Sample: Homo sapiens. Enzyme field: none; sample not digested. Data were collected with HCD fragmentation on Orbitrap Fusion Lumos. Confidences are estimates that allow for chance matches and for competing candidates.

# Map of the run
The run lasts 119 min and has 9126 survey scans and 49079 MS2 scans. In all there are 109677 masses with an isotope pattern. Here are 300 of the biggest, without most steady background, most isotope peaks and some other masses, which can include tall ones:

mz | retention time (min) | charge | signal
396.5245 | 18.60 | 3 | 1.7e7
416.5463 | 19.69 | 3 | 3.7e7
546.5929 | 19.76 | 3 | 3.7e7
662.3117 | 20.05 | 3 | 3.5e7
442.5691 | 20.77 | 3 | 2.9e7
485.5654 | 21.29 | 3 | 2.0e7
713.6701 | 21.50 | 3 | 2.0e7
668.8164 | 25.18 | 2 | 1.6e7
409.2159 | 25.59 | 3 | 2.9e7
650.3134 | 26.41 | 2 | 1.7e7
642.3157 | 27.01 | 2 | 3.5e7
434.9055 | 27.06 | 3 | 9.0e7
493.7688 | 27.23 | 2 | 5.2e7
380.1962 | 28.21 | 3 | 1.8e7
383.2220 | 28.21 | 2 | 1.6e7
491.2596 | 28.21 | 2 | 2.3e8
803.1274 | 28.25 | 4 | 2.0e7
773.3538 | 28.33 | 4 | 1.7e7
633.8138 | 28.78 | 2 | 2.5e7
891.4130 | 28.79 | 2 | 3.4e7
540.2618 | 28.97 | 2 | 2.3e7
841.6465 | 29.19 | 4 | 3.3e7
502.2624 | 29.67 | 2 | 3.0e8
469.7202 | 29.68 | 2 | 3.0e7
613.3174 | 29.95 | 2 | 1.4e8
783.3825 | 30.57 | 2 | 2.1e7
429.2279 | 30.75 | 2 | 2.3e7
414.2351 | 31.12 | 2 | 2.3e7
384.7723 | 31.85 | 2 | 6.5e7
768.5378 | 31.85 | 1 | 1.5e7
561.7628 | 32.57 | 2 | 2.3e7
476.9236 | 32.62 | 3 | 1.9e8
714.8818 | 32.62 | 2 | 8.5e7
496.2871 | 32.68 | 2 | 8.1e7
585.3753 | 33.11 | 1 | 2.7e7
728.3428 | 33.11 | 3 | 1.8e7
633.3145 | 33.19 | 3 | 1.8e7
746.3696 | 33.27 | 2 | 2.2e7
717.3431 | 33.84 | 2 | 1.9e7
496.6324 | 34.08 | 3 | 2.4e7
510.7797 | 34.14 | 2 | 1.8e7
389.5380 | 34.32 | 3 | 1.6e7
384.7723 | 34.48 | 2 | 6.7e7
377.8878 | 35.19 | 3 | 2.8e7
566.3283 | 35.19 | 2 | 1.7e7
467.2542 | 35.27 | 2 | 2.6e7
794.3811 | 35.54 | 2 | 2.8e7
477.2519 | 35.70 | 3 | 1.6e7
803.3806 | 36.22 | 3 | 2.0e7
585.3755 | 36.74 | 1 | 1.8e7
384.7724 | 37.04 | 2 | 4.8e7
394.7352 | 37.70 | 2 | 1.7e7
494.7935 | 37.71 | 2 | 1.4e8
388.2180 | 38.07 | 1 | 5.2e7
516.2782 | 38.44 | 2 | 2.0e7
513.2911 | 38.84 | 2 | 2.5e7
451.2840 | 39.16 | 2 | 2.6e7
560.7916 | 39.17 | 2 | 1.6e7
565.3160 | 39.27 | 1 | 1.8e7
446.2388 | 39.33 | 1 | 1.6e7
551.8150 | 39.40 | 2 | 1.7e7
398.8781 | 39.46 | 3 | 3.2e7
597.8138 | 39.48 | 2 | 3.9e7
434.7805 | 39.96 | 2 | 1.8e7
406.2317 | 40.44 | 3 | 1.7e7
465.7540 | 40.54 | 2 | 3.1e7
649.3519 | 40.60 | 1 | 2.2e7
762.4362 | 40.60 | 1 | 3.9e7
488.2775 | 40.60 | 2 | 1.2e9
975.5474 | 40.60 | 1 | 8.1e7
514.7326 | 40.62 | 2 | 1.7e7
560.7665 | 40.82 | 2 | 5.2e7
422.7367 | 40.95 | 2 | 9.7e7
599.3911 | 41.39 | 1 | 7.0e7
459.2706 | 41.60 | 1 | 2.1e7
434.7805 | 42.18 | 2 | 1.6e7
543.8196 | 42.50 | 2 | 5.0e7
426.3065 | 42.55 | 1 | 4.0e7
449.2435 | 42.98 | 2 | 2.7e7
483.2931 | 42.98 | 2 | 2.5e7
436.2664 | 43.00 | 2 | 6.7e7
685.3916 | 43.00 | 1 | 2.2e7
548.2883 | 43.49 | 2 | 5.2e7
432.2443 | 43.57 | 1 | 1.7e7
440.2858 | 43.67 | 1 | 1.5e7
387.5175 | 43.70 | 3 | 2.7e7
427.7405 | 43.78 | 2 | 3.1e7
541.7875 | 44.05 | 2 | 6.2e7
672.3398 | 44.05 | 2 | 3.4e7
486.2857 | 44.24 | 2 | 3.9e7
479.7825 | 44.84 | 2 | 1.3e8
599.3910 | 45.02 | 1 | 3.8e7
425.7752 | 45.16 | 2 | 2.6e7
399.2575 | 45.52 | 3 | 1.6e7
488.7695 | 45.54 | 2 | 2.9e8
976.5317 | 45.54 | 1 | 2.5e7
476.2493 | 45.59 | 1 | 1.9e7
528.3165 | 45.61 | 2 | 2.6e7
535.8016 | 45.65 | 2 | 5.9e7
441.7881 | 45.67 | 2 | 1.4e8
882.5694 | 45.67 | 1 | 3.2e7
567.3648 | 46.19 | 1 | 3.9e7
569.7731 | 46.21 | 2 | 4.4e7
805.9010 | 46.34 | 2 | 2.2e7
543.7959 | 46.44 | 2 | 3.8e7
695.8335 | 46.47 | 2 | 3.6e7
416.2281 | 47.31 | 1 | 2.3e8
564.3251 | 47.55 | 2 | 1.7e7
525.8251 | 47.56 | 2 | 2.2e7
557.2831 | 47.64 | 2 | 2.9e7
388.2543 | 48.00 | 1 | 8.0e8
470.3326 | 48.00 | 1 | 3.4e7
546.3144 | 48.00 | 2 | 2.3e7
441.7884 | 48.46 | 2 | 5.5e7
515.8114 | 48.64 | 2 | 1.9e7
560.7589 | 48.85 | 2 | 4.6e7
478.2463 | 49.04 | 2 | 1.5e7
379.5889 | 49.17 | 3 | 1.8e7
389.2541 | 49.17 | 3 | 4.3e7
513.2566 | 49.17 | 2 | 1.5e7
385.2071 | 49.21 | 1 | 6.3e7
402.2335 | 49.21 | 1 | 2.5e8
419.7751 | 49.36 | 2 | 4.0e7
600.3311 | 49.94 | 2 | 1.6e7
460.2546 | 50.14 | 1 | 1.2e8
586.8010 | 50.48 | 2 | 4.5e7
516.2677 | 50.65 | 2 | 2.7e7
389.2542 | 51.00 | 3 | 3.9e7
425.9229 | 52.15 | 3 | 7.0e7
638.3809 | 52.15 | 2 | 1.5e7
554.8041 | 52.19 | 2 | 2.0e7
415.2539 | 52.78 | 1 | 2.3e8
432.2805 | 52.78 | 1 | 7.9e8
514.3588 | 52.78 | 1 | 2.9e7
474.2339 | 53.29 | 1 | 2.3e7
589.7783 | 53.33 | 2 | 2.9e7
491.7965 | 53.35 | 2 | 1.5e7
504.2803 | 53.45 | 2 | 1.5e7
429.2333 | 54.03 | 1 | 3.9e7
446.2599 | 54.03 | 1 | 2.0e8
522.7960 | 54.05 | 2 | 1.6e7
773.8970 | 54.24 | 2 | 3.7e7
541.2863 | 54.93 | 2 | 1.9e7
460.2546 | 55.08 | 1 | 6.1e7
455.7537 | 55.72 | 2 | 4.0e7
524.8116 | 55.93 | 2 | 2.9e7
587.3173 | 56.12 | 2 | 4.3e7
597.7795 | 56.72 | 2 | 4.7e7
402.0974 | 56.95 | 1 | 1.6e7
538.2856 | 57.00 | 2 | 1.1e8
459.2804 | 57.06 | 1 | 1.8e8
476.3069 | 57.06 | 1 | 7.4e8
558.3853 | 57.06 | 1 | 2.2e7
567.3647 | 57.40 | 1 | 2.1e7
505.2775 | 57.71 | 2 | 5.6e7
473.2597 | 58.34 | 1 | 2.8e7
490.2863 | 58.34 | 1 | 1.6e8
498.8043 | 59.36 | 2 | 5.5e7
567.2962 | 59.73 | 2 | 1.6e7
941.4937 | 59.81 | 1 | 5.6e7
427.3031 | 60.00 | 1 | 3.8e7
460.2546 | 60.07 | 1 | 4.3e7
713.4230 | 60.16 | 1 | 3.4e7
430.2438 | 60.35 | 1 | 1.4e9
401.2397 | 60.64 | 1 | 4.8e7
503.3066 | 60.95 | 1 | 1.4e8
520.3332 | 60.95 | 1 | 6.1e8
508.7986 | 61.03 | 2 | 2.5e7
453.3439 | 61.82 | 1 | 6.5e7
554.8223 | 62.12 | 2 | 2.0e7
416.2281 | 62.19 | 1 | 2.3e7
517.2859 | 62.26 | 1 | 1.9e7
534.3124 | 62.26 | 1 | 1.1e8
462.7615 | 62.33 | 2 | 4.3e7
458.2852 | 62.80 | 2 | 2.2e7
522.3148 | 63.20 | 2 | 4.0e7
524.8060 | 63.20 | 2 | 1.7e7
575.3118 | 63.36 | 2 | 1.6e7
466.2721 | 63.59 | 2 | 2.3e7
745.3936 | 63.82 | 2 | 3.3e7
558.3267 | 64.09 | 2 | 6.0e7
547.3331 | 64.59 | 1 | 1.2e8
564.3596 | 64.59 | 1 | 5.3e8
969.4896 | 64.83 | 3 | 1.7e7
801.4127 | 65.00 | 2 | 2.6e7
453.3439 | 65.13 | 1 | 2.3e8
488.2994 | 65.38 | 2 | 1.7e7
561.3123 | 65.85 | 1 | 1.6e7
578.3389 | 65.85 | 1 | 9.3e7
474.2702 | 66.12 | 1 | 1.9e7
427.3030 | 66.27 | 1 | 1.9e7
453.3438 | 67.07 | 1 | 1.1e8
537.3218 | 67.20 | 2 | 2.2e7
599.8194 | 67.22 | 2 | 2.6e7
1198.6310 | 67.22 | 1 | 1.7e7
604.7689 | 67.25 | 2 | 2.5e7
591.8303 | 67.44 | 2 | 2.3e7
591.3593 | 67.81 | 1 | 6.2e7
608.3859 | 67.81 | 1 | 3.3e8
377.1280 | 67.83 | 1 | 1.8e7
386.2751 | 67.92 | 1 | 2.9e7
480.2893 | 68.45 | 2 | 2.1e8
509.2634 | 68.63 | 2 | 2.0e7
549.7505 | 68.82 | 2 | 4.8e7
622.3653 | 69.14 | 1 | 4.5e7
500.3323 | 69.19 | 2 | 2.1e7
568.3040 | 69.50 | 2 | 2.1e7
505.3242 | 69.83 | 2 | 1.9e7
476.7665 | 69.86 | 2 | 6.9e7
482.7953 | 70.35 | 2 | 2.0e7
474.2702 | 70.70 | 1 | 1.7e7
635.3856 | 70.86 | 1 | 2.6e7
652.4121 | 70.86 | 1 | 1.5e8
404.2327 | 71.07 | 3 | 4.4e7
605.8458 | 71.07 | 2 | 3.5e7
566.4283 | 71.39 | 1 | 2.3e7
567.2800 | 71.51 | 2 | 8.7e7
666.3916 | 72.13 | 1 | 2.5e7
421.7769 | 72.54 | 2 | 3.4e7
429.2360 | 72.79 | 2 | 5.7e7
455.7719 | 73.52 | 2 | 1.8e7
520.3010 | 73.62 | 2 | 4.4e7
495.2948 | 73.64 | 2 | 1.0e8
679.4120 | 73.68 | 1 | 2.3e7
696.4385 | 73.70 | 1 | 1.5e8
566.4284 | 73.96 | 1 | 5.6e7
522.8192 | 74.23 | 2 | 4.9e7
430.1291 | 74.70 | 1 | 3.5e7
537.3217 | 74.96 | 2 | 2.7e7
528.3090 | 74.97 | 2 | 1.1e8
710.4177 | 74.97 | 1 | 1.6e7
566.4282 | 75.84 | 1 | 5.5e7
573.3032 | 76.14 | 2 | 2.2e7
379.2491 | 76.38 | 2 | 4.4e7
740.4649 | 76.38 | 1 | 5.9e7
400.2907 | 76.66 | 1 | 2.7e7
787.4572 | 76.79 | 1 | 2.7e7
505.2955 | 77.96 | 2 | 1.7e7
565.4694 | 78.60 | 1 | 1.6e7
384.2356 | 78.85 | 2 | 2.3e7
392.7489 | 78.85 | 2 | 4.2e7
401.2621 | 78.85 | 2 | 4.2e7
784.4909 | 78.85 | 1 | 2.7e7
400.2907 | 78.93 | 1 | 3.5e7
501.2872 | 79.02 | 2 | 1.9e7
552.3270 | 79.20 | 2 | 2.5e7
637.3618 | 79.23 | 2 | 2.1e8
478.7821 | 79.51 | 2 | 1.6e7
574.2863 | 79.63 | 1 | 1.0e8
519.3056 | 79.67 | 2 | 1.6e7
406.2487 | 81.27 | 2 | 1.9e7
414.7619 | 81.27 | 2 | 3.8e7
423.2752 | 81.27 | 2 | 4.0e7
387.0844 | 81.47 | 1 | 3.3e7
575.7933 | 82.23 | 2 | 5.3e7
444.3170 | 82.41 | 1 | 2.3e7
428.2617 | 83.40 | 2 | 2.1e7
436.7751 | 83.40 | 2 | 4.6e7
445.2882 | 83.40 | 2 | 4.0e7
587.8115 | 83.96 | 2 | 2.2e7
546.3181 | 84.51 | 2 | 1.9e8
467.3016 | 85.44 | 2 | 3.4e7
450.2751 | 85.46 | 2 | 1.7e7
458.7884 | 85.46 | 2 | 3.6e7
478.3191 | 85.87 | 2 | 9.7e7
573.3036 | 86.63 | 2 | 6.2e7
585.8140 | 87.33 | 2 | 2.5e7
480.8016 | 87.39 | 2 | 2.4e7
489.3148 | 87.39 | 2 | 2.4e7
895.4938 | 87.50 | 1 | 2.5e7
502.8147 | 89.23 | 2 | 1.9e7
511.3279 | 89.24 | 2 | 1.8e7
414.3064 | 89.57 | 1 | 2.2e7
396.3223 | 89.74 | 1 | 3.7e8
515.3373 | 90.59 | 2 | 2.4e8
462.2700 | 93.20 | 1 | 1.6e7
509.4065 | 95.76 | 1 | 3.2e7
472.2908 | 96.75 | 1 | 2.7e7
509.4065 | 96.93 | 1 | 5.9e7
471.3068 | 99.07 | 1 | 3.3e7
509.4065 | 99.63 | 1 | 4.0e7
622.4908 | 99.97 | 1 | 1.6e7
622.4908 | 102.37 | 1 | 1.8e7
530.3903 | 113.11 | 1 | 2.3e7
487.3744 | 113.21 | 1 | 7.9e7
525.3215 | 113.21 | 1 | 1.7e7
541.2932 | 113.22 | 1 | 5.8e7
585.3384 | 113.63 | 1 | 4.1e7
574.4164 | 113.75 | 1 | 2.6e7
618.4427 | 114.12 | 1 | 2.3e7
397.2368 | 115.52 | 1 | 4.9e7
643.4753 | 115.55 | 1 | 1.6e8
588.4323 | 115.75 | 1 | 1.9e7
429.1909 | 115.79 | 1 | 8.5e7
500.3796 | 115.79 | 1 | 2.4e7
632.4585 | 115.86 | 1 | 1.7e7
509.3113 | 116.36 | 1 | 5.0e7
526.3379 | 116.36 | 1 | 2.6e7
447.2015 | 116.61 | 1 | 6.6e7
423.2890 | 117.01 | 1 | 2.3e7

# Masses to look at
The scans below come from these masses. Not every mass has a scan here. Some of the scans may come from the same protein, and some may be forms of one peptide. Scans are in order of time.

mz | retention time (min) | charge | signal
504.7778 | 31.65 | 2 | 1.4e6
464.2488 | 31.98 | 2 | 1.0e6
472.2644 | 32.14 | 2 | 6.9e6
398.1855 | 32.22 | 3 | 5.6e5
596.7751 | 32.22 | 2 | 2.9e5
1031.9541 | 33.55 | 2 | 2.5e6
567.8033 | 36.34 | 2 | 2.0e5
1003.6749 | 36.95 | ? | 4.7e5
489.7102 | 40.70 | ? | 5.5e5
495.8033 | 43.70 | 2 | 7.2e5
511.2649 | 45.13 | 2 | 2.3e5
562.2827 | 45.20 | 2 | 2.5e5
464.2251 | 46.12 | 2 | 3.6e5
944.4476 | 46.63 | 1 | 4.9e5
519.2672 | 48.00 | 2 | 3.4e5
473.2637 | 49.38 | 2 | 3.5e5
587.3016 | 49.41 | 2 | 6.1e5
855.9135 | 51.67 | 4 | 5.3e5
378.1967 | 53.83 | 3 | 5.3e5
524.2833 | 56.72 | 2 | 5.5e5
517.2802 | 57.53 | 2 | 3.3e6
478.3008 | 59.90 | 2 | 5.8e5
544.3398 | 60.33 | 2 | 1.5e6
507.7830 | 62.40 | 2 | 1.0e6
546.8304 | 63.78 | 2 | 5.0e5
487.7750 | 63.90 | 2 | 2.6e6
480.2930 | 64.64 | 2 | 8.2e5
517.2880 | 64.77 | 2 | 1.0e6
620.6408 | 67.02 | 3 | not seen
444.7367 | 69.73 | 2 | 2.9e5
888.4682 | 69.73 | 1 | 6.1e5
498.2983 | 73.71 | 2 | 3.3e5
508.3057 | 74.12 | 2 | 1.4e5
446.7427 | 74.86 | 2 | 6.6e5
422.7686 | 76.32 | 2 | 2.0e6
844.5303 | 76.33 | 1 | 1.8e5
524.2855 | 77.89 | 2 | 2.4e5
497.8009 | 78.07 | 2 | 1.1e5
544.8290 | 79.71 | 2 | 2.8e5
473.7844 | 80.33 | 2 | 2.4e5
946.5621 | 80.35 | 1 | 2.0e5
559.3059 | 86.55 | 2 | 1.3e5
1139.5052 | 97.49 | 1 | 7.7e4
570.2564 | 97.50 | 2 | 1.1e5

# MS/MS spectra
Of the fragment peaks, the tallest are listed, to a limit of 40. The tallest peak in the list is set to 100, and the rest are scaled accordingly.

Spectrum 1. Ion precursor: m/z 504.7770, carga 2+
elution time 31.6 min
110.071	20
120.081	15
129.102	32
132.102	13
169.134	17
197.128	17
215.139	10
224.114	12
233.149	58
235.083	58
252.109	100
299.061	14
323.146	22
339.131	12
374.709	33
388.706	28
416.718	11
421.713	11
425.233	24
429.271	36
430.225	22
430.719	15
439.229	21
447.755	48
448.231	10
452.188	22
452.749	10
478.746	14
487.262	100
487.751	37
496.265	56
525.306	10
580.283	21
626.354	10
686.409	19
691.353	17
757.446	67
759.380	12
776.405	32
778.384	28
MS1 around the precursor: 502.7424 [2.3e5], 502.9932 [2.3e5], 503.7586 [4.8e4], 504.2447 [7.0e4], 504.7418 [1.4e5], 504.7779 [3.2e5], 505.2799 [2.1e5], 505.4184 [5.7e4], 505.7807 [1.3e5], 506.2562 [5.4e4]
Ranked matches:
1. NHAEKPVTL - 99%
Explained peaks: 110.07 = immonium H; 132.10 = y1; 169.13 = int PV-28; 197.13 = int PV; 215.14 = y2-18; 224.11 = a2; 233.15 = y2; 235.08 = b2-17; 252.11 = b2; 323.15 = b3; 388.71 = b7^2; 429.27 = y4; 430.23 = b8-18^2; 430.72 = b8-17^2; 439.23 = b8^2; 447.76 = y8^2; 452.19 = b4; 496.27 = precursor-17^2; 580.28 = b5; 686.41 = y6; 757.45 = y7; 759.38 = b7-17; 776.41 = b7

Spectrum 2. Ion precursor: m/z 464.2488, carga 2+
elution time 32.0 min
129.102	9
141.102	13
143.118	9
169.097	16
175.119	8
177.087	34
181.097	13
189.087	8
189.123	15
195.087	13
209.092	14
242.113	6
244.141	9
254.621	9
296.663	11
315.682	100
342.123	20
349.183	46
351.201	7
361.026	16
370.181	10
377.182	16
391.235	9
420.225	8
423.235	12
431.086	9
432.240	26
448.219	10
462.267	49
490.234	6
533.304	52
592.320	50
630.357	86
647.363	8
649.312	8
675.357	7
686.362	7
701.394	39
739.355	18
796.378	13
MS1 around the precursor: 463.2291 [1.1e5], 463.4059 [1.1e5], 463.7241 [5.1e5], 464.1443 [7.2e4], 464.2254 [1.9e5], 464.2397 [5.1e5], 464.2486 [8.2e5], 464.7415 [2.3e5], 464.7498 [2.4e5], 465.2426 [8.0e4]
Ranked matches:
1. EPAPALSSR - 99%
Explained peaks: 141.10 = int PA-28; 169.10 = int PA; 175.12 = y1; 209.09 = b2-18; 244.14 = y2-18; 315.68 = y6^2; 349.18 = y3; 351.20 = y7^2; 377.18 = b4-18; 448.22 = b5-18; 462.27 = y4; 533.30 = y5; 630.36 = y6; 701.39 = y7

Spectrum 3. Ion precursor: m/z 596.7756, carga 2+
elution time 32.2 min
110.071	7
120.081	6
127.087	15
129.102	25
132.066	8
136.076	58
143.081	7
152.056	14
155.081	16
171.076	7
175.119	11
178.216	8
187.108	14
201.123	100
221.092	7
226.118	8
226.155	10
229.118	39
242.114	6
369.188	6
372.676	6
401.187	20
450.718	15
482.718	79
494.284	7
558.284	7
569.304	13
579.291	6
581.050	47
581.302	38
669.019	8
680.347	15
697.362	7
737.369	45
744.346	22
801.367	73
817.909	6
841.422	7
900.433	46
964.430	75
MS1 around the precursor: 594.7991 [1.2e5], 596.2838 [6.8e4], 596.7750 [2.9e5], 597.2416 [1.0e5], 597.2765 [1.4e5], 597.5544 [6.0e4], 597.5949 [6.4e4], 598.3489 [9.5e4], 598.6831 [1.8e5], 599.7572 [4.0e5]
Ranked matches:
1. DIYGGEM(+15.99)HVR - 99%
Explained peaks: 110.07 = immonium H; 136.08 = immonium Y; 175.12 = y1; 201.12 = a2; 221.09 = int YG; 229.12 = b2; 369.19 = y7-64^2; 372.68 = y6^2; 401.19 = y7^2; 450.72 = y8-64^2; 482.72 = y8^2; 494.28 = y4-64; 558.28 = y4; 680.35 = y6-64; 737.37 = y7-64; 744.35 = y6; 801.37 = y7; 900.43 = y8-64; 964.43 = y8

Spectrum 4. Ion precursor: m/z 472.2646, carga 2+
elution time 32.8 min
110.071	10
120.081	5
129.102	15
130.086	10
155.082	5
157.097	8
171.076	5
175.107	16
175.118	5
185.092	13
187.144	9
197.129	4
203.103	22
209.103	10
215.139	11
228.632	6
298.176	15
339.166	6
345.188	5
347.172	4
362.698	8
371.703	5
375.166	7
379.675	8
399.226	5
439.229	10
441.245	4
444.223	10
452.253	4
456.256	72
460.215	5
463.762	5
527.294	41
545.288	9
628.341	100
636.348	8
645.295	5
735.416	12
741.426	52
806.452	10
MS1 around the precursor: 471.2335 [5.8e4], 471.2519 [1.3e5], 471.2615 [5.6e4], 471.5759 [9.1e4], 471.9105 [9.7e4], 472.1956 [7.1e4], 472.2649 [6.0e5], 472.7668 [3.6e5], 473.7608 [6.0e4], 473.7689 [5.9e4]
Ranked matches:
1. TTITAPPSR - 99%
Explained peaks: 175.11 = a2; 175.12 = y1; 185.09 = b2-18; 187.14 = int TI-28; 197.13 = int TI-18; 203.10 = b2; 215.14 = int TI; 228.63 = y4^2; 298.18 = b3-18; 399.23 = b4-18; 439.23 = y4-17; 456.26 = y4; 527.29 = y5; 628.34 = y6; 741.43 = y7

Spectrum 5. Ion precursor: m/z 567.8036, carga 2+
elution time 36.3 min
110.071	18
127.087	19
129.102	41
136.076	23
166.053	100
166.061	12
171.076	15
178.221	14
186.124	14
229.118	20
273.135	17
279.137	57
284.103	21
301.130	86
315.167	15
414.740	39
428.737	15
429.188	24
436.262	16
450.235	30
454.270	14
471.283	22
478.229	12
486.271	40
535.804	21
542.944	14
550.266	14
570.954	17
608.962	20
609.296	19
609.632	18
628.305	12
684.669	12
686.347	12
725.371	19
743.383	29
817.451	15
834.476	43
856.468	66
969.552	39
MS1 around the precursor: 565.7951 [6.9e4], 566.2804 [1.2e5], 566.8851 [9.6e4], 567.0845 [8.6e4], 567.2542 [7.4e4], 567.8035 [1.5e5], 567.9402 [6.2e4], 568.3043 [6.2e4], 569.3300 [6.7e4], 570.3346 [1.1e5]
Ranked matches:
1. YHQKSVLIM(+15.99) - 99%
Explained peaks: 110.07 = immonium H; 136.08 = immonium Y; 166.05 = y1; 273.14 = a2; 279.14 = y2; 301.13 = b2; 428.74 = b7^2; 429.19 = b3; 454.27 = y8-64^2; 486.27 = y8^2; 535.80 = precursor-64^2; 725.37 = b6-18; 743.38 = b6; 817.45 = y7-17; 834.48 = y7; 856.47 = b7; 969.55 = b8

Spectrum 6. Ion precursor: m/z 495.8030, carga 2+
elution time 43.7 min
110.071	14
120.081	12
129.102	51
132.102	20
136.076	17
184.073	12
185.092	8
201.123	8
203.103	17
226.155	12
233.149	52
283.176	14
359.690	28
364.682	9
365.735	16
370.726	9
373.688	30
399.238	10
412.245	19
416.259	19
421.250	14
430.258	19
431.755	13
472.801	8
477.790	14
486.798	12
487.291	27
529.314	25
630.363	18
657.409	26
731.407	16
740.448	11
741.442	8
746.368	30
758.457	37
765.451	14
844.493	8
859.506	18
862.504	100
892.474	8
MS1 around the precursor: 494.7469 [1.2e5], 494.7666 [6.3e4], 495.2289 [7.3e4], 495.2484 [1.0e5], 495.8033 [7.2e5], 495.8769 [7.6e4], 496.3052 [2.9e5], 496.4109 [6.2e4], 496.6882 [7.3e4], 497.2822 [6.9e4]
Ranked matches:
1. KPGKFVTTL - 99%
Explained peaks: 120.08 = immonium F; 132.10 = y1; 185.09 = int TT-18; 201.12 = int VT; 203.10 = int TT; 226.16 = b2; 233.15 = y2; 283.18 = b3; 370.73 = b7-18^2; 421.25 = b8-18^2; 430.26 = b8^2; 431.76 = y8^2; 486.80 = precursor-18^2; 487.29 = precursor-17^2; 529.31 = int PGKFV; 630.36 = int PGKFVT; 657.41 = b6; 740.45 = b7-18; 758.46 = b7; 765.45 = y7; 844.49 = y8-18; 859.51 = b8; 862.50 = y8

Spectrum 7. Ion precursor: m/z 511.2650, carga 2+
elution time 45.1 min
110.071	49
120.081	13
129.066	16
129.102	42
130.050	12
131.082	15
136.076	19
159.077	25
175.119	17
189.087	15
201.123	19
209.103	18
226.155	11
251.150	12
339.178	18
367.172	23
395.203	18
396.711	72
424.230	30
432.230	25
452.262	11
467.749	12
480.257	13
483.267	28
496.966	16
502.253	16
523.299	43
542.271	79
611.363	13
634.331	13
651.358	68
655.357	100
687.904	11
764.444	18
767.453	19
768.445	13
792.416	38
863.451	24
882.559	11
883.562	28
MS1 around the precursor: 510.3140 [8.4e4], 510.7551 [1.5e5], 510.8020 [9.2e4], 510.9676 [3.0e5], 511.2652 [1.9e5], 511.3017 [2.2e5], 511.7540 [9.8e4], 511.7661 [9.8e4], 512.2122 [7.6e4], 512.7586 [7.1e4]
Ranked matches:
1. SAAHLFGYR - 99%
Explained peaks: 110.07 = immonium H; 120.08 = immonium F; 131.08 = a2; 136.08 = immonium Y; 159.08 = b2; 175.12 = y1; 209.10 = int AH; 251.15 = int HL; 339.18 = a4; 367.17 = b4; 395.20 = y3; 396.71 = y6^2; 432.23 = y7^2; 452.26 = a5; 467.75 = y8^2; 480.26 = b5; 542.27 = y4; 655.36 = y5; 792.42 = y6; 863.45 = y7

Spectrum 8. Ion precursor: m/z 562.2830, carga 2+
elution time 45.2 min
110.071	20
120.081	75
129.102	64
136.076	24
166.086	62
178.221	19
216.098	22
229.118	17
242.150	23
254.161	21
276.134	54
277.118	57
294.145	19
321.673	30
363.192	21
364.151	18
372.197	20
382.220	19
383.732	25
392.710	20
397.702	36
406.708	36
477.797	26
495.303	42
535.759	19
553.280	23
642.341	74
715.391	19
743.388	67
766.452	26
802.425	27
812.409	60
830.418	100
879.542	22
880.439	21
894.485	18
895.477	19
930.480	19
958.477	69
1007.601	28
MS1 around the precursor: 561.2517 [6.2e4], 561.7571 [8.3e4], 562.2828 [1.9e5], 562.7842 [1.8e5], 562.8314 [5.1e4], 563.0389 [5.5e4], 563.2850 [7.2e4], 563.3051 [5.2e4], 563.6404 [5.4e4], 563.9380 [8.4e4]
Ranked matches:
1. RPQLM(+15.99)TSQF - 99%
Explained peaks: 120.08 = immonium F; 166.09 = y1; 216.10 = int SQ; 242.15 = int QL; 254.16 = b2; 276.13 = y2-18; 277.12 = y2-17; 294.15 = y2; 321.67 = b5^2; 363.19 = b6-18^2; 364.15 = y3-17; 372.20 = b6^2; 382.22 = b3; 406.71 = b7-18^2; 495.30 = b4; 553.28 = precursor-18^2; 642.34 = b5; 715.39 = a6; 743.39 = b6; 802.43 = a7; 812.41 = b7-18; 830.42 = b7; 894.49 = b8-64; 930.48 = a8; 958.48 = b8

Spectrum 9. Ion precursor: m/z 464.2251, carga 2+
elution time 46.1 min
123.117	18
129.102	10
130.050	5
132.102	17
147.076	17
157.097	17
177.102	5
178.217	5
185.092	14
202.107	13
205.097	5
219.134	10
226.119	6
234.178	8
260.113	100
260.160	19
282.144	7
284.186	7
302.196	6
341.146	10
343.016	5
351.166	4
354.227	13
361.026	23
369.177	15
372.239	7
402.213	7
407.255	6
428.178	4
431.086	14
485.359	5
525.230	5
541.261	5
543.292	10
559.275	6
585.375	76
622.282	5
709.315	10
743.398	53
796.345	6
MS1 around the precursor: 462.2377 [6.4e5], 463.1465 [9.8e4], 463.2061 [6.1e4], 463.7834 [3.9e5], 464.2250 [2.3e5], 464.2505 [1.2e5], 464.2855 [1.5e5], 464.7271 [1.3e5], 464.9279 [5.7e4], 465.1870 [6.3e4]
Ranked matches:
1. SPPSPQDSL - 99%
Explained peaks: 132.10 = y1; 157.10 = a2; 185.09 = b2; 219.13 = y2; 282.14 = b3; 351.17 = b4-18; 369.18 = b4; 541.26 = y5-18; 559.28 = y5; 709.32 = b7; 796.35 = b8

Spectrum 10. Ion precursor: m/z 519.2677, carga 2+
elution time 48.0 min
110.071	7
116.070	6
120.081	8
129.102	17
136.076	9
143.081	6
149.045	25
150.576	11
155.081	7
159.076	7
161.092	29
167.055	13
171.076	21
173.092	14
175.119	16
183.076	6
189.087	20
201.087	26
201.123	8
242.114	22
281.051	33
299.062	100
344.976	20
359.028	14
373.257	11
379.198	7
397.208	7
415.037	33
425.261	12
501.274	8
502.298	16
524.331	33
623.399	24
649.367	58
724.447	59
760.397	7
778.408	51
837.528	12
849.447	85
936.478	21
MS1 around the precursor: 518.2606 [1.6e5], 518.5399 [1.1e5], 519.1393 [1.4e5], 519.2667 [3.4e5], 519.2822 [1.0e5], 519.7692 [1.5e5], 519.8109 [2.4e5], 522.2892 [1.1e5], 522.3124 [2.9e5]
Ranked matches:
1. TSAEFEVVR - 99%
Explained peaks: 120.08 = immonium F; 159.08 = int SA; 161.09 = a2; 171.08 = b2-18; 173.09 = int AE-28; 175.12 = y1; 183.08 = int AE-18; 189.09 = b2; 201.09 = int AE; 242.11 = b3-18; 373.26 = y3; 502.30 = y4; 649.37 = y5; 760.40 = y6-18; 778.41 = y6; 849.45 = y7; 936.48 = y8

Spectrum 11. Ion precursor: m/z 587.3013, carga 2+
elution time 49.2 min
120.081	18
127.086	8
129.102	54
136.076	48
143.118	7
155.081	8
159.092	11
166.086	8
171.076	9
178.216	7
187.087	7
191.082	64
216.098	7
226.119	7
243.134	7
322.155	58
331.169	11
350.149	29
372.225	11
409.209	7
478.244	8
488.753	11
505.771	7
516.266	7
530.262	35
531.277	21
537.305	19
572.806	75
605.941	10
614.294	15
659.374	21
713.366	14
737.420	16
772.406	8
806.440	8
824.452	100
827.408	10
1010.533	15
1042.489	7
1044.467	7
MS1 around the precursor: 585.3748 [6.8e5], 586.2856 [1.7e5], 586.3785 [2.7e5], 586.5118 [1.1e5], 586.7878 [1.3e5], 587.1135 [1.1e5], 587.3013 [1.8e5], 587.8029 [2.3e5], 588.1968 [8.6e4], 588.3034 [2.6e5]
Ranked matches:
1. YWSTVKDKF - 99%
Explained peaks: 120.08 = immonium F; 136.08 = immonium Y; 159.09 = immonium W; 166.09 = y1; 322.16 = a2; 350.15 = b2; 372.23 = int KDK; 409.21 = y3; 505.77 = y8^2; 537.31 = y4; 737.42 = y6; 806.44 = y7-18; 824.45 = y7; 1010.53 = y8

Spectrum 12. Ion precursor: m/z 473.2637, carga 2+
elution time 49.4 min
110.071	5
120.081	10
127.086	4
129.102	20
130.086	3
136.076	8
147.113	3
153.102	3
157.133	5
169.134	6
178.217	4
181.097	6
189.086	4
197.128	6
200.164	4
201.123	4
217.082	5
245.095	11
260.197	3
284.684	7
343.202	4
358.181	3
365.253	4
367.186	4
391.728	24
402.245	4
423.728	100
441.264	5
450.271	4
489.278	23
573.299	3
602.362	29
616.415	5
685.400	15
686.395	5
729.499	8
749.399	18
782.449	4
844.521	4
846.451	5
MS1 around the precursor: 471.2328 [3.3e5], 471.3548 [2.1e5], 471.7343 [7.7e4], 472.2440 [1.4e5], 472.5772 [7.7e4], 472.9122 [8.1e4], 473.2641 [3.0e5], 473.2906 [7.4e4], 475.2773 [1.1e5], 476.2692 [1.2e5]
Ranked matches:
1. VPM(+15.99)ISGRGL - 99%
Explained peaks: 169.13 = a2; 197.13 = b2; 201.12 = int IS; 245.10 = int PM(+15.99); 358.18 = int PM(+15.99)I; 391.73 = y8-64^2; 402.25 = y4; 423.73 = y8^2; 441.26 = precursor-64^2; 489.28 = y5; 602.36 = y6; 685.40 = y7-64; 749.40 = y7; 782.45 = y8-64; 846.45 = y8

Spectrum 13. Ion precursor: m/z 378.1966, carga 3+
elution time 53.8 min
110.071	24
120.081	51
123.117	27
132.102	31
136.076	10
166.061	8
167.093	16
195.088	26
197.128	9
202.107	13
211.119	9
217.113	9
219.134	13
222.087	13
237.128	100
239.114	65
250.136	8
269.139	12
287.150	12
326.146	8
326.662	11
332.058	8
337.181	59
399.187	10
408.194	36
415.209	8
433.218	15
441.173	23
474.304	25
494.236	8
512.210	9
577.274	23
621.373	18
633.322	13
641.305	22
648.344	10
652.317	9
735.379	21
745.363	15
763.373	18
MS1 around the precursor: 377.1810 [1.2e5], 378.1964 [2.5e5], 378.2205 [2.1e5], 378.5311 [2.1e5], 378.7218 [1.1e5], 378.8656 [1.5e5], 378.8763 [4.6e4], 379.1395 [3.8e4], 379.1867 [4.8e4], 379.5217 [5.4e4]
Ranked matches:
1. THSDAFRVSL - 99%
Explained peaks: 110.07 = immonium H; 120.08 = immonium F; 132.10 = y1; 211.12 = a2; 219.13 = y2; 239.11 = b2; 326.15 = b3; 399.19 = b7-18^2; 408.19 = b7^2; 441.17 = b4; 474.30 = y4; 512.21 = b5; 621.37 = y5

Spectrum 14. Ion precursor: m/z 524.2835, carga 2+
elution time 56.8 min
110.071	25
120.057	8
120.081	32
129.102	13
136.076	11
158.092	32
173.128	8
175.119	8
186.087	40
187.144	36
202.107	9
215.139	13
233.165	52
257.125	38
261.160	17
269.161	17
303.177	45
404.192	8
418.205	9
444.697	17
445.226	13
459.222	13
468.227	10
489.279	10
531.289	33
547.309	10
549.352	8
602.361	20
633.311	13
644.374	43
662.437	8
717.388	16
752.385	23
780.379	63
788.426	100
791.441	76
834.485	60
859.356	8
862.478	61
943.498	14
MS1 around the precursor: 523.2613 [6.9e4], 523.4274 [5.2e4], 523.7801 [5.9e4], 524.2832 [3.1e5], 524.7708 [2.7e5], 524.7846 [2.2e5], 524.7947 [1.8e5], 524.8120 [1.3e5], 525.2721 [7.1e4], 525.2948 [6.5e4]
Ranked matches:
1. NAAFILDQR - 99%
Explained peaks: 120.08 = immonium F; 158.09 = a2; 175.12 = y1; 186.09 = b2; 233.17 = int FI-28; 257.13 = b3; 261.16 = int FI; 303.18 = y2; 404.19 = b4; 418.21 = y3; 531.29 = y4; 644.37 = y5; 791.44 = y6; 862.48 = y7

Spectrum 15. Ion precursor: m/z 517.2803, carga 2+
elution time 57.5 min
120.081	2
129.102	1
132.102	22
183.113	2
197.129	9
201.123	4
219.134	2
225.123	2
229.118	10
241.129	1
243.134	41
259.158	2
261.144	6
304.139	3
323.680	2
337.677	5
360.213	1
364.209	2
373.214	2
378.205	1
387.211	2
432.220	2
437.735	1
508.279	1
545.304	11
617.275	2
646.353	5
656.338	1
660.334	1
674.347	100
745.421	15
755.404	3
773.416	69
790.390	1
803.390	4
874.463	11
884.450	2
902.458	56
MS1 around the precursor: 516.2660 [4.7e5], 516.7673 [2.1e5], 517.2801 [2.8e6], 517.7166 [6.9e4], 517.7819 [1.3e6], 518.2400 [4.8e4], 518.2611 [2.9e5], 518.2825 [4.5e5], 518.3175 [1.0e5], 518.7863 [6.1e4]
Ranked matches:
1. TRSSLEVEL - 99%
Explained peaks: 132.10 = y1; 183.11 = int SL-18; 201.12 = int SL; 229.12 = int EV; 241.13 = b2-17; 243.13 = y2-18; 261.14 = y2; 337.68 = b6^2; 360.21 = y3; 378.21 = b7-18^2; 387.21 = b7^2; 432.22 = b4; 508.28 = precursor-18^2; 545.30 = b5; 646.35 = a6; 656.34 = b6-18; 674.35 = b6; 745.42 = a7; 755.40 = b7-18; 773.42 = b7; 874.46 = a8; 884.45 = b8-18; 902.46 = b8

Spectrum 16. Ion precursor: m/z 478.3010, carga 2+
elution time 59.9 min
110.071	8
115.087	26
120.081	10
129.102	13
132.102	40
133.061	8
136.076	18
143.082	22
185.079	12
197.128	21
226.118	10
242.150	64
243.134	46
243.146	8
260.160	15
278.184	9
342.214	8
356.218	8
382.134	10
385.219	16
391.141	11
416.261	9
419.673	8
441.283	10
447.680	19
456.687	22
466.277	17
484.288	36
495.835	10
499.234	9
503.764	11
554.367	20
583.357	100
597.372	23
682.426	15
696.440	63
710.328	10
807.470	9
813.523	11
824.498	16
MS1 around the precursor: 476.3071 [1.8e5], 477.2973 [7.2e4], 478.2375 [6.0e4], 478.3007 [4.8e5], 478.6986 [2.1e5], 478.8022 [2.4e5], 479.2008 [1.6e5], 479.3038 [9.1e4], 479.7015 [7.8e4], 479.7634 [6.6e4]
Ranked matches:
1. AANKVVLQL - 99%
Explained peaks: 115.09 = a2; 132.10 = y1; 143.08 = b2; 242.15 = y2-18; 243.13 = y2-17; 243.15 = int NK; 260.16 = y2; 342.21 = int NKV; 356.22 = y3-17; 385.22 = b4; 441.28 = int NKVV; 466.28 = b5-18; 484.29 = b5; 583.36 = b6; 696.44 = b7; 807.47 = b8-17; 813.52 = y7; 824.50 = b8

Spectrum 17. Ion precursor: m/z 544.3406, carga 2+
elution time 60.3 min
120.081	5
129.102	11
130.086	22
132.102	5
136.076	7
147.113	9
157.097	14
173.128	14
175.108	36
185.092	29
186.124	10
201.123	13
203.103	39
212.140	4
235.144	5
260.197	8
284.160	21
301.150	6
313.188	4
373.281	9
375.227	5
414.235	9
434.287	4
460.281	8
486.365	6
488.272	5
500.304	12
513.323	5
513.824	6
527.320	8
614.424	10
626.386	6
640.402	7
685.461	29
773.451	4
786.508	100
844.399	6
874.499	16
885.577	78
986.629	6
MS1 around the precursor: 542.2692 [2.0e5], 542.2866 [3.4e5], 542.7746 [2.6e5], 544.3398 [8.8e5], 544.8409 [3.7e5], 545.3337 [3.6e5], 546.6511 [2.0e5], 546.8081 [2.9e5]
Ranked matches:
1. TTVTAQILLK - 99%
Explained peaks: 129.10 = y1-18; 130.09 = y1-17; 147.11 = y1; 173.13 = int TV-28; 175.11 = a2; 185.09 = b2-18; 201.12 = int TV; 203.10 = b2; 260.20 = y2; 284.16 = b3-18; 301.15 = int TAQ; 313.19 = int AQI; 373.28 = y3; 414.24 = int TAQI; 434.29 = y8-18^2; 486.37 = y4; 614.42 = y5; 685.46 = y6; 786.51 = y7; 885.58 = y8; 986.63 = y9

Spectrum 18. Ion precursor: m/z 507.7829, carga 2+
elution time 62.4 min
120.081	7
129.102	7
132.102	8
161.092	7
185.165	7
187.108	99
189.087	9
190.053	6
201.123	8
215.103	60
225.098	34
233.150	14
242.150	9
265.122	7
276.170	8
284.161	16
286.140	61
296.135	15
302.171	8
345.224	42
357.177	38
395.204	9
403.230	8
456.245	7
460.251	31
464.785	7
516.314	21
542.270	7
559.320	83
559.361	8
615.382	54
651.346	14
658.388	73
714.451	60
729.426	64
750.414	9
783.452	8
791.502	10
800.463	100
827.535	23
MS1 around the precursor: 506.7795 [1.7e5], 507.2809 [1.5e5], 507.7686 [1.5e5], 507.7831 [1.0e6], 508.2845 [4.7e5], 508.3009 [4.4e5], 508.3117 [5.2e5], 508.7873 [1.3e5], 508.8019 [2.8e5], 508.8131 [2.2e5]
Ranked matches:
1. DVAAVVDGRL - 99%
Explained peaks: 132.10 = y1; 187.11 = a2; 215.10 = b2; 242.15 = int VAA; 286.14 = b3; 345.22 = y3; 357.18 = b4; 456.25 = b5; 460.25 = y4; 559.32 = y5; 658.39 = y6; 729.43 = y7; 800.46 = y8
Apparently also in the isolation window: SHAVFKITL, 2+, precursor 508.30. Ions: 225.10 = b2; 233.15 = y2; 296.14 = b3; 395.20 = b4; 542.27 = b5; 783.45 = b7; 791.50 = y7

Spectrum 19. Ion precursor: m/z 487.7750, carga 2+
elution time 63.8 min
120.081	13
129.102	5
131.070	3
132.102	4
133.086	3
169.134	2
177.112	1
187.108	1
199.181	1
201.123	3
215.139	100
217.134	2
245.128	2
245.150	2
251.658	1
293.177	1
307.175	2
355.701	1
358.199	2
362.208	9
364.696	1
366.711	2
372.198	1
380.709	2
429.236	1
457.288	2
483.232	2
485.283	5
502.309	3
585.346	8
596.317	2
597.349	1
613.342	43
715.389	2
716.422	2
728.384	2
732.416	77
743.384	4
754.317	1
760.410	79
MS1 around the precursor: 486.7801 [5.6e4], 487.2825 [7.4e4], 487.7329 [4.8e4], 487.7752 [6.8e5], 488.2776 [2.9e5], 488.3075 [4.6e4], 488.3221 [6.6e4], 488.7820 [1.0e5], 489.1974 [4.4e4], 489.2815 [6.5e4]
Ranked matches:
1. SRAGLQFPV - 99%
Explained peaks: 120.08 = immonium F; 215.14 = y2; 217.13 = int FP-28; 245.13 = int FP; 307.18 = b6^2; 362.21 = y3; 372.20 = b4; 380.71 = b7^2; 429.24 = b8^2; 457.29 = a5; 485.28 = b5; 585.35 = a6; 596.32 = b6-17; 613.34 = b6; 732.42 = a7; 743.38 = b7-17; 760.41 = b7

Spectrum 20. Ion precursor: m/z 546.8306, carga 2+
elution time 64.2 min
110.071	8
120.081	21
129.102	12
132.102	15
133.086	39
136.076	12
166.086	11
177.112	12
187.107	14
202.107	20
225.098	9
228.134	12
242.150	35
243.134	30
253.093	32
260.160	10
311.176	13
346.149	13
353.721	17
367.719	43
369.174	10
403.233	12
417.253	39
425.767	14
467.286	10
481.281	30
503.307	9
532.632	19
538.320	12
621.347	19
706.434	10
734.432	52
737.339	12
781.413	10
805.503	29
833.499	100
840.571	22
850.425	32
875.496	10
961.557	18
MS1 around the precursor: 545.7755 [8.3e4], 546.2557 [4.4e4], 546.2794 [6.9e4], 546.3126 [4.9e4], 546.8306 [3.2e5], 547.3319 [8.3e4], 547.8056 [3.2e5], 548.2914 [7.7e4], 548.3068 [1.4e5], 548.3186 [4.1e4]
Ranked matches:
1. DHIRVIVQL - 99%
Explained peaks: 110.07 = immonium H; 132.10 = y1; 225.10 = a2; 228.13 = int VQ; 242.15 = y2-18; 243.13 = y2-17; 253.09 = b2; 260.16 = y2; 311.18 = b5^2; 367.72 = b6^2; 417.25 = b7^2; 481.28 = b8^2; 538.32 = precursor-17^2; 621.35 = b5; 706.43 = a6; 734.43 = b6; 805.50 = a7; 833.50 = b7; 840.57 = y7; 961.56 = b8

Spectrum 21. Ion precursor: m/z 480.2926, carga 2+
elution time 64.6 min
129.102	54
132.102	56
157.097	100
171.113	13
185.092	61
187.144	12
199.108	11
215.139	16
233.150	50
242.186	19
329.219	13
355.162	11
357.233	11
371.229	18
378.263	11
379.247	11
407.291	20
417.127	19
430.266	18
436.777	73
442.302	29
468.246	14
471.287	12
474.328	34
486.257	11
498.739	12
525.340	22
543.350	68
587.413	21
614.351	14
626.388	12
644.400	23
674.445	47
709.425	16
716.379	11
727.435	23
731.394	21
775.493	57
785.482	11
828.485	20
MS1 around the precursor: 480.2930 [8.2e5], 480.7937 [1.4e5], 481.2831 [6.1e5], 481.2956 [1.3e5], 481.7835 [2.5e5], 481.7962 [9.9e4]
Ranked matches:
1. SPTSLKITL - 99%
Explained peaks: 132.10 = y1; 157.10 = a2; 171.11 = int PT-28; 185.09 = b2; 199.11 = int PT; 215.14 = y2-18; 233.15 = y2; 242.19 = int LK; 329.22 = int SLK; 355.16 = b4-18; 379.25 = y7-18^2; 430.27 = int TSLK; 436.78 = y8^2; 442.30 = int SLKI; 468.25 = b5-18; 471.29 = precursor-18^2; 474.33 = y4; 486.26 = b5; 587.41 = y5; 614.35 = b6; 674.45 = y6; 709.43 = b7-18; 727.44 = b7; 775.49 = y7; 828.49 = b8

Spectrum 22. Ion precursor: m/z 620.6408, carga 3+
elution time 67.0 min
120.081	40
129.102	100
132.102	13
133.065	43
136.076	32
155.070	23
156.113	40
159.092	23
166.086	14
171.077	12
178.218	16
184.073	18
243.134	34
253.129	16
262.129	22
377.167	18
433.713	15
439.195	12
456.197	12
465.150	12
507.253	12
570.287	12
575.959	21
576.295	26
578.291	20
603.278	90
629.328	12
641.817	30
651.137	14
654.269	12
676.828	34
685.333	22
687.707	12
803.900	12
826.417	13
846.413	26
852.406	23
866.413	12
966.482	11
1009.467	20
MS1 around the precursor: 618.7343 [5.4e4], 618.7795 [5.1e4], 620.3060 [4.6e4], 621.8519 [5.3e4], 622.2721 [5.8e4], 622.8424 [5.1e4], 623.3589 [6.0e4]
Ranked matches: no confident match

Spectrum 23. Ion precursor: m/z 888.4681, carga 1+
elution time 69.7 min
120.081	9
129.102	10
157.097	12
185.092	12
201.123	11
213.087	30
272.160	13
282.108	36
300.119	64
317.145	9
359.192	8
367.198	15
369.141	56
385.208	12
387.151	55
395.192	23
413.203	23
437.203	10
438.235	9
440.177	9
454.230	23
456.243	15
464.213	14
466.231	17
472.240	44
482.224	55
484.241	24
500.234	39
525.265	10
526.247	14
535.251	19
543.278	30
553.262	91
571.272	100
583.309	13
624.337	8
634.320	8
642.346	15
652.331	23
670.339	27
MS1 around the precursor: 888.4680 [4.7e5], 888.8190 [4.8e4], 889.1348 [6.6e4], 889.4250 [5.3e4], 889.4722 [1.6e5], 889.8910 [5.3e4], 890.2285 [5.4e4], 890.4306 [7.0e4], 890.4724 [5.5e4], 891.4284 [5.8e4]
Ranked matches:
1. SPDSLAVSL - 99%
Explained peaks: 157.10 = a2; 185.09 = b2; 201.12 = y2-18; 213.09 = int PD; 272.16 = int SLA; 300.12 = b3; 369.14 = b4-18; 387.15 = b4; 413.20 = int PDSL; 472.24 = a5; 482.22 = b5-18; 484.24 = int PDSLA; 500.23 = b5; 543.28 = a6; 553.26 = b6-18; 571.27 = b6; 583.31 = int PDSLAV; 642.35 = a7; 652.33 = b7-18; 670.34 = b7

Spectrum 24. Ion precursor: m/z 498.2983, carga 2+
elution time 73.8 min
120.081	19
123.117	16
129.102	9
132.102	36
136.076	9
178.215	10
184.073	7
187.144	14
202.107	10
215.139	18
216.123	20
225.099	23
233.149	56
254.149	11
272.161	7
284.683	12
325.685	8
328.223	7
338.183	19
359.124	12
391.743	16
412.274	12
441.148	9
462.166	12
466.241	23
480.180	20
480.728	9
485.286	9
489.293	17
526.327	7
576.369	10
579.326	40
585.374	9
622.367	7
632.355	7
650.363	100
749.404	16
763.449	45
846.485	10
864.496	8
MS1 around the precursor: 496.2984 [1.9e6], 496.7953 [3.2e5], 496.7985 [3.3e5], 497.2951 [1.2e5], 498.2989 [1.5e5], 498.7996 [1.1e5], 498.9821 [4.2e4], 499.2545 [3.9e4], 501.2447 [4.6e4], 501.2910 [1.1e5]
Ranked matches:
1. SHIQLALTL - 99%
Explained peaks: 132.10 = y1; 215.14 = y2-18; 225.10 = b2; 233.15 = y2; 325.69 = b6^2; 328.22 = y3-18; 338.18 = b3; 466.24 = b4; 489.29 = precursor-18^2; 579.33 = b5; 622.37 = a6; 632.36 = b6-18; 650.36 = b6; 763.45 = b7; 846.49 = b8-18; 864.50 = b8

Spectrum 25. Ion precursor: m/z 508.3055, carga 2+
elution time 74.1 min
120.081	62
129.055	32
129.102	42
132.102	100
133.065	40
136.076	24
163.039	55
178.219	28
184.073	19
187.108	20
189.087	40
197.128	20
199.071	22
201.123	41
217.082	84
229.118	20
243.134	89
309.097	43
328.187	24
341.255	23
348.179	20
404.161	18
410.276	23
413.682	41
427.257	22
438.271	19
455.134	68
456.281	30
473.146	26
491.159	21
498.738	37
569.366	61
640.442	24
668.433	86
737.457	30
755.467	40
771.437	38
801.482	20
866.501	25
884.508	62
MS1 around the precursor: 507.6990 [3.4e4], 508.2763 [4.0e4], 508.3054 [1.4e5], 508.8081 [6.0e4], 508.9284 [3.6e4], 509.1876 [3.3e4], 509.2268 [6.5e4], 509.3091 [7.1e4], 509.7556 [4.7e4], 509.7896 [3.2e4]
Ranked matches:
1. KIVDLVSEL - 99%
Explained peaks: 132.10 = y1; 243.13 = y2-18; 328.19 = int IVD; 341.26 = b3; 348.18 = y3; 427.26 = int VDLV; 438.27 = b4-18; 456.28 = b4; 569.37 = b5; 640.44 = a6; 668.43 = b6; 737.46 = b7-18; 755.47 = b7; 866.50 = b8-18; 884.51 = b8

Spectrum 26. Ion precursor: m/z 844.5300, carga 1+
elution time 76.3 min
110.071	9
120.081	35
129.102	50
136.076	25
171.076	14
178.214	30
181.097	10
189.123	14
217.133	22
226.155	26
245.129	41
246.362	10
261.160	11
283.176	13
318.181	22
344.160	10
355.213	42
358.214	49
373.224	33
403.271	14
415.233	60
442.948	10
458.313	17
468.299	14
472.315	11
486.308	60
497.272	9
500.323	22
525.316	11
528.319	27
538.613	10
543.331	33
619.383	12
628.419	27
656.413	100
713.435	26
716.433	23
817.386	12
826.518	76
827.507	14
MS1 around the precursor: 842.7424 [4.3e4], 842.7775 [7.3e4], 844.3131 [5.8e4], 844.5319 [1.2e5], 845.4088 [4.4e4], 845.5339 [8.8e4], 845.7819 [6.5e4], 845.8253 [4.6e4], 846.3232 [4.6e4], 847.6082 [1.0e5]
Ranked matches:
1. KPFLGIGL - 95%
Explained peaks: 120.08 = immonium F; 189.12 = y2; 217.13 = int PF-28; 226.16 = b2; 245.13 = int PF; 261.16 = int FL; 318.18 = int FLG; 358.21 = int PFL; 373.22 = b3; 415.23 = int PFLG; 458.31 = a4; 468.30 = b4-18; 472.32 = y5; 486.31 = b4; 525.32 = b5-18; 528.32 = int PFLGI; 543.33 = b5; 619.38 = y6; 628.42 = a6; 656.41 = b6; 713.44 = b7; 716.43 = y7; 826.52 = precursor-18; 827.51 = precursor-17

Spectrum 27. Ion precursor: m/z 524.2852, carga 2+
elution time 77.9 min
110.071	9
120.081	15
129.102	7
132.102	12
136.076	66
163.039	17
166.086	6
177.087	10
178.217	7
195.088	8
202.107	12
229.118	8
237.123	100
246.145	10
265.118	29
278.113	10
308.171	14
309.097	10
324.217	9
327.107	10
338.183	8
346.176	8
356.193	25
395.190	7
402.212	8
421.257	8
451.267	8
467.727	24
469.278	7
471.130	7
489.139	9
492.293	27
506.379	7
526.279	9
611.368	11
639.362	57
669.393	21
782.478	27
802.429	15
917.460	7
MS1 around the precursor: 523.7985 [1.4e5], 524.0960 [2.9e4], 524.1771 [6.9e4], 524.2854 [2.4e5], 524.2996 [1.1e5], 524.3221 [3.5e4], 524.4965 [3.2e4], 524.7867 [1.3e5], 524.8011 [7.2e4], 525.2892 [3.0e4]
Ranked matches:
1. GHILAFYNL - 99%
Explained peaks: 110.07 = immonium H; 120.08 = immonium F; 132.10 = y1; 136.08 = immonium Y; 195.09 = b2; 229.12 = y2-17; 246.15 = y2; 308.17 = b3; 421.26 = b4; 492.29 = b5; 611.37 = a6; 639.36 = b6; 802.43 = b7

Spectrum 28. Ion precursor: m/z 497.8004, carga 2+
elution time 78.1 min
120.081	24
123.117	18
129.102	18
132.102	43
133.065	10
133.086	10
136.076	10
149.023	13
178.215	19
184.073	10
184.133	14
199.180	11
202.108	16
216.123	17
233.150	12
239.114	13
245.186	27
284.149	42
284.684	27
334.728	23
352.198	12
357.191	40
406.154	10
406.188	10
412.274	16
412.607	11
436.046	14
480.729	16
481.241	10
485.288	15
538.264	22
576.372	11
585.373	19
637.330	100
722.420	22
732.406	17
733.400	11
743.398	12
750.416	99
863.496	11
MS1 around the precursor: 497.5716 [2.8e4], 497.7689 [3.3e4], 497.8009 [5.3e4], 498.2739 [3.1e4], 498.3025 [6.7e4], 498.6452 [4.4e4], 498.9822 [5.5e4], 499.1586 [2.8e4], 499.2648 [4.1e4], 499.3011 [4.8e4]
Ranked matches:
1. THLEGVLLL - 99%
Explained peaks: 132.10 = y1; 239.11 = b2; 245.19 = y2; 352.20 = b3; 481.24 = b4; 538.26 = b5; 637.33 = b6; 722.42 = a7; 732.41 = b7-18; 750.42 = b7; 863.50 = b8

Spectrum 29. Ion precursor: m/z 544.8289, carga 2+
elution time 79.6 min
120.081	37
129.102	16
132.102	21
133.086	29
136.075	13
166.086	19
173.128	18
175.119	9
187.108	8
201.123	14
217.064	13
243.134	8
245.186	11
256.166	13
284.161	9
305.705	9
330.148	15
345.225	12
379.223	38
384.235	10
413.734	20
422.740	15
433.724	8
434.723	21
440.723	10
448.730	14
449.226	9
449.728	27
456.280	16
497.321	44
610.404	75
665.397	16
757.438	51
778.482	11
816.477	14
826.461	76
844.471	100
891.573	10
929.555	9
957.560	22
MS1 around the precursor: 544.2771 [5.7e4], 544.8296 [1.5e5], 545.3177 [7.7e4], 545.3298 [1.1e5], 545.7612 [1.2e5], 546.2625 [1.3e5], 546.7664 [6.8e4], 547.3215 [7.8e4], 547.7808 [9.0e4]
Ranked matches:
1. RNIILM(+15.99)SLL - 99%
Explained peaks: 132.10 = y1; 173.13 = int SL-28; 201.12 = int SL; 245.19 = y2; 305.71 = b5^2; 379.22 = b6^2; 384.24 = b3; 413.73 = b7-18^2; 422.74 = b7^2; 497.32 = b4; 610.40 = b5; 757.44 = b6; 816.48 = a7; 826.46 = b7-18; 844.47 = b7; 929.56 = a8; 957.56 = b8

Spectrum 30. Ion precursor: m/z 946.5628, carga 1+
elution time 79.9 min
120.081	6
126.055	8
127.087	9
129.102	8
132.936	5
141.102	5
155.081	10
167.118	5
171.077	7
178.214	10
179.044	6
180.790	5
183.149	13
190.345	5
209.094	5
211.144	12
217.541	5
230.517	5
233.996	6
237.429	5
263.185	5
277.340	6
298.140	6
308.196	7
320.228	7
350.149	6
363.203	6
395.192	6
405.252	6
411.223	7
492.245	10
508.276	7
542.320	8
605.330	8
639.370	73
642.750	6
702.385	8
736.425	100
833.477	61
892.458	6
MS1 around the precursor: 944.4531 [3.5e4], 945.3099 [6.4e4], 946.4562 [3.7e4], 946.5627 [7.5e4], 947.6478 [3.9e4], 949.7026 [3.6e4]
Ranked matches:
1. LPPPPAELL - 99%
Explained peaks: 183.15 = a2; 211.14 = b2; 298.14 = int PAE; 308.20 = b3; 363.20 = int PPPA; 395.19 = int PPAE; 405.25 = b4; 411.22 = int PAEL; 492.25 = int PPPAE; 508.28 = int PPAEL; 542.32 = y5; 605.33 = int PPPAEL; 639.37 = y6; 702.39 = b7; 736.43 = y7; 833.48 = y8

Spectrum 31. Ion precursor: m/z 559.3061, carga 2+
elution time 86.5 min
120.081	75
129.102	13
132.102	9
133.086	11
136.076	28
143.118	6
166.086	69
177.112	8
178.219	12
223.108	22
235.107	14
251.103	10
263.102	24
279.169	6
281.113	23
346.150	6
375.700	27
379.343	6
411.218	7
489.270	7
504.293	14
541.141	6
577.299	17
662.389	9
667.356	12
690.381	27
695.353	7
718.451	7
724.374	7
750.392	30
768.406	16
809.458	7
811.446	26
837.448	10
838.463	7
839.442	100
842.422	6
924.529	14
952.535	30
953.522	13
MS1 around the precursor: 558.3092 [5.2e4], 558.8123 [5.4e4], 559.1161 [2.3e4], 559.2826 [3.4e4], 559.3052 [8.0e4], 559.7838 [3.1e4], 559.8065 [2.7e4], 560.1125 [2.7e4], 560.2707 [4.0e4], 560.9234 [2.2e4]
Ranked matches:
1. RFSIYTALF - 99%
Explained peaks: 120.08 = immonium F; 136.08 = immonium Y; 166.09 = y1; 235.11 = int FS; 279.17 = y2; 375.70 = b6-18^2; 411.22 = b7-18^2; 504.29 = b4; 667.36 = b5; 750.39 = b6-18; 768.41 = b6; 811.45 = a7; 839.44 = b7

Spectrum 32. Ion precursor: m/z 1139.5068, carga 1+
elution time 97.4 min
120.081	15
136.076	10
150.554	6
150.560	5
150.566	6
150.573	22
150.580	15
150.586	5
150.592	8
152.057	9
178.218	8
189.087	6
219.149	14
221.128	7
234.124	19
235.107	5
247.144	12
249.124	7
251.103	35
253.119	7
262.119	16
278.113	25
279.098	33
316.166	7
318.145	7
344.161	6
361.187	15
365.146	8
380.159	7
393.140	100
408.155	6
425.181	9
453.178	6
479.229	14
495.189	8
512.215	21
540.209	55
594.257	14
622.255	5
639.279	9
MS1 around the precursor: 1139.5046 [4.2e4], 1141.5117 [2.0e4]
Ranked matches:
1. DYNFVFTSF - 99%
Explained peaks: 120.08 = immonium F; 136.08 = immonium Y; 189.09 = int TS; 219.15 = int FV-28; 221.13 = int FT-28; 234.12 = int NF-28; 235.11 = y2-18; 247.14 = int FV; 249.12 = int FT; 251.10 = a2; 253.12 = y2; 262.12 = int NF; 278.11 = int YN; 279.10 = b2; 361.19 = int NFV; 365.15 = a3; 393.14 = b3; 425.18 = int YNF; 512.22 = a4; 540.21 = b4; 622.26 = b5-17; 639.28 = b5

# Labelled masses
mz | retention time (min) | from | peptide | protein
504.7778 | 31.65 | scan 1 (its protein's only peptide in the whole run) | NHAEKPVTL | CRYBG3 (rests on one peptide)
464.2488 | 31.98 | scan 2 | EPAPALSSR | ZFP36L1
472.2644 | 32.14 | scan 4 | TTITAPPSR | SCD
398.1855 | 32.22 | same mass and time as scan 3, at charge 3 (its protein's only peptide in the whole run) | DIYGGEM(+15.99)HVR | OCLN (rests on one peptide)
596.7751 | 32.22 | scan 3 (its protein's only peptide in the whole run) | DIYGGEM(+15.99)HVR | OCLN (rests on one peptide)
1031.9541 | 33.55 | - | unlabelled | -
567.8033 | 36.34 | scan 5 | YHQKSVLIM(+15.99) | GFPT1
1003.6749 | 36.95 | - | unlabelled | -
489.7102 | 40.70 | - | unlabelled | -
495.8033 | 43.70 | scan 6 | KPGKFVTTL | AMD1
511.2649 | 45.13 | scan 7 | SAAHLFGYR | SCD
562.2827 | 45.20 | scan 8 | RPQLM(+15.99)TSQF | ZER1
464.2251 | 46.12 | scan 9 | SPPSPQDSL | ZFP36L1
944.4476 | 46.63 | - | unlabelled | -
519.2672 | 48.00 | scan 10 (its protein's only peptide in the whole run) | TSAEFEVVR | ACTR1B (rests on one peptide)
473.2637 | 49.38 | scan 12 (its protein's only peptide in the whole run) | VPM(+15.99)ISGRGL | TYMP (rests on one peptide)
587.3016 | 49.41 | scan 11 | YWSTVKDKF | APOC3
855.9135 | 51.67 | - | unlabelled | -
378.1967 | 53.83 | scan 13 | THSDAFRVSL | ALPK1
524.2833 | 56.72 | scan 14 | NAAFILDQR | SEL1L
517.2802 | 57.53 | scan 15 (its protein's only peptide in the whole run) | TRSSLEVEL | CUX1 (rests on one peptide)
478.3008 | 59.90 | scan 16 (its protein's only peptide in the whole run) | AANKVVLQL | COMMD8 (rests on one peptide)
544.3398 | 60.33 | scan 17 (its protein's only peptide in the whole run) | TTVTAQILLK | EIF3K (rests on one peptide)
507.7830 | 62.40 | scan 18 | DVAAVVDGRL | GFPT1
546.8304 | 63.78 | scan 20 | DHIRVIVQL | ZER1
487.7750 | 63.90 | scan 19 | SRAGLQFPV | H2AJ (or a close relative)
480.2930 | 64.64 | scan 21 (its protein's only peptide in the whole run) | SPTSLKITL | HIBCH (rests on one peptide)
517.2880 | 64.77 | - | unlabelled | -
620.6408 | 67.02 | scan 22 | unlabelled | -
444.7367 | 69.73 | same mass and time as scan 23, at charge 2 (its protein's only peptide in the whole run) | SPDSLAVSL | IGKV4-1 (rests on one peptide)
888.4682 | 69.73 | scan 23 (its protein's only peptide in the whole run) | SPDSLAVSL | IGKV4-1 (rests on one peptide)
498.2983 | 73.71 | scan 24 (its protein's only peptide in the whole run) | SHIQLALTL | PSTPIP1 (rests on one peptide)
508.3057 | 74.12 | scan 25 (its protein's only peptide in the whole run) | KIVDLVSEL | SERPINA4 (rests on one peptide)
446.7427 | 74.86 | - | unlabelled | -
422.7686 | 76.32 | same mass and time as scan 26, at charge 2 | KPFLGIGL | KPNB1
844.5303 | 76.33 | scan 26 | KPFLGIGL | KPNB1
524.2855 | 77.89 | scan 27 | GHILAFYNL | SEL1L
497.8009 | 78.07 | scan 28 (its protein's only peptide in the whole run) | THLEGVLLL | MROH6 (rests on one peptide)
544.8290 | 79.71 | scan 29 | RNIILM(+15.99)SLL | SCD
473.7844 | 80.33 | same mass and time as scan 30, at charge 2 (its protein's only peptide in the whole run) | LPPPPAELL | EVI2B (rests on one peptide)
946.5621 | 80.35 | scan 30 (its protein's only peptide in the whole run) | LPPPPAELL | EVI2B (rests on one peptide)
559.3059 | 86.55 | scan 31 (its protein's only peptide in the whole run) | RFSIYTALF | ADGRF5 (rests on one peptide)
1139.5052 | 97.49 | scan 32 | DYNFVFTSF | AMD1
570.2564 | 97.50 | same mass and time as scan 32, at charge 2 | DYNFVFTSF | AMD1

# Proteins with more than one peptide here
- Scans 2 and 9: 2 peptides of mRNA decay activator protein ZFP36L1 (ZFP36L1, Q07352). These scans cover residues 74-82 and 291-299 of its 338 residues.
- Scans 4, 7 and 29: 3 peptides of Stearoyl-CoA desaturase (SCD, O00767). These scans cover residues 18-26, 74-82 and 266-274 of its 359 residues.
- Scans 5 and 18: 2 peptides of Glutamine--fructose-6-phosphate aminotransferase [isomerizing] 1 (GFPT1, Q06210). These scans cover residues 298-307 and 553-561 of its 699 residues.
- Scans 6 and 32: 2 peptides of S-adenosylmethionine decarboxylase proenzyme (AMD1, P17707). These scans cover residues 276-284 and 317-325 of its 334 residues.
- Scans 8 and 20: 2 peptides of Protein zer-1 homolog (ZER1, Q7Z7L7). These scans cover residues 237-245 and 605-613 of its 766 residues.
- Scans 14 and 27: 2 peptides of Protein sel-1 homolog 1 (SEL1L, Q9UBV2). These scans cover residues 517-525 and 592-600 of its 794 residues.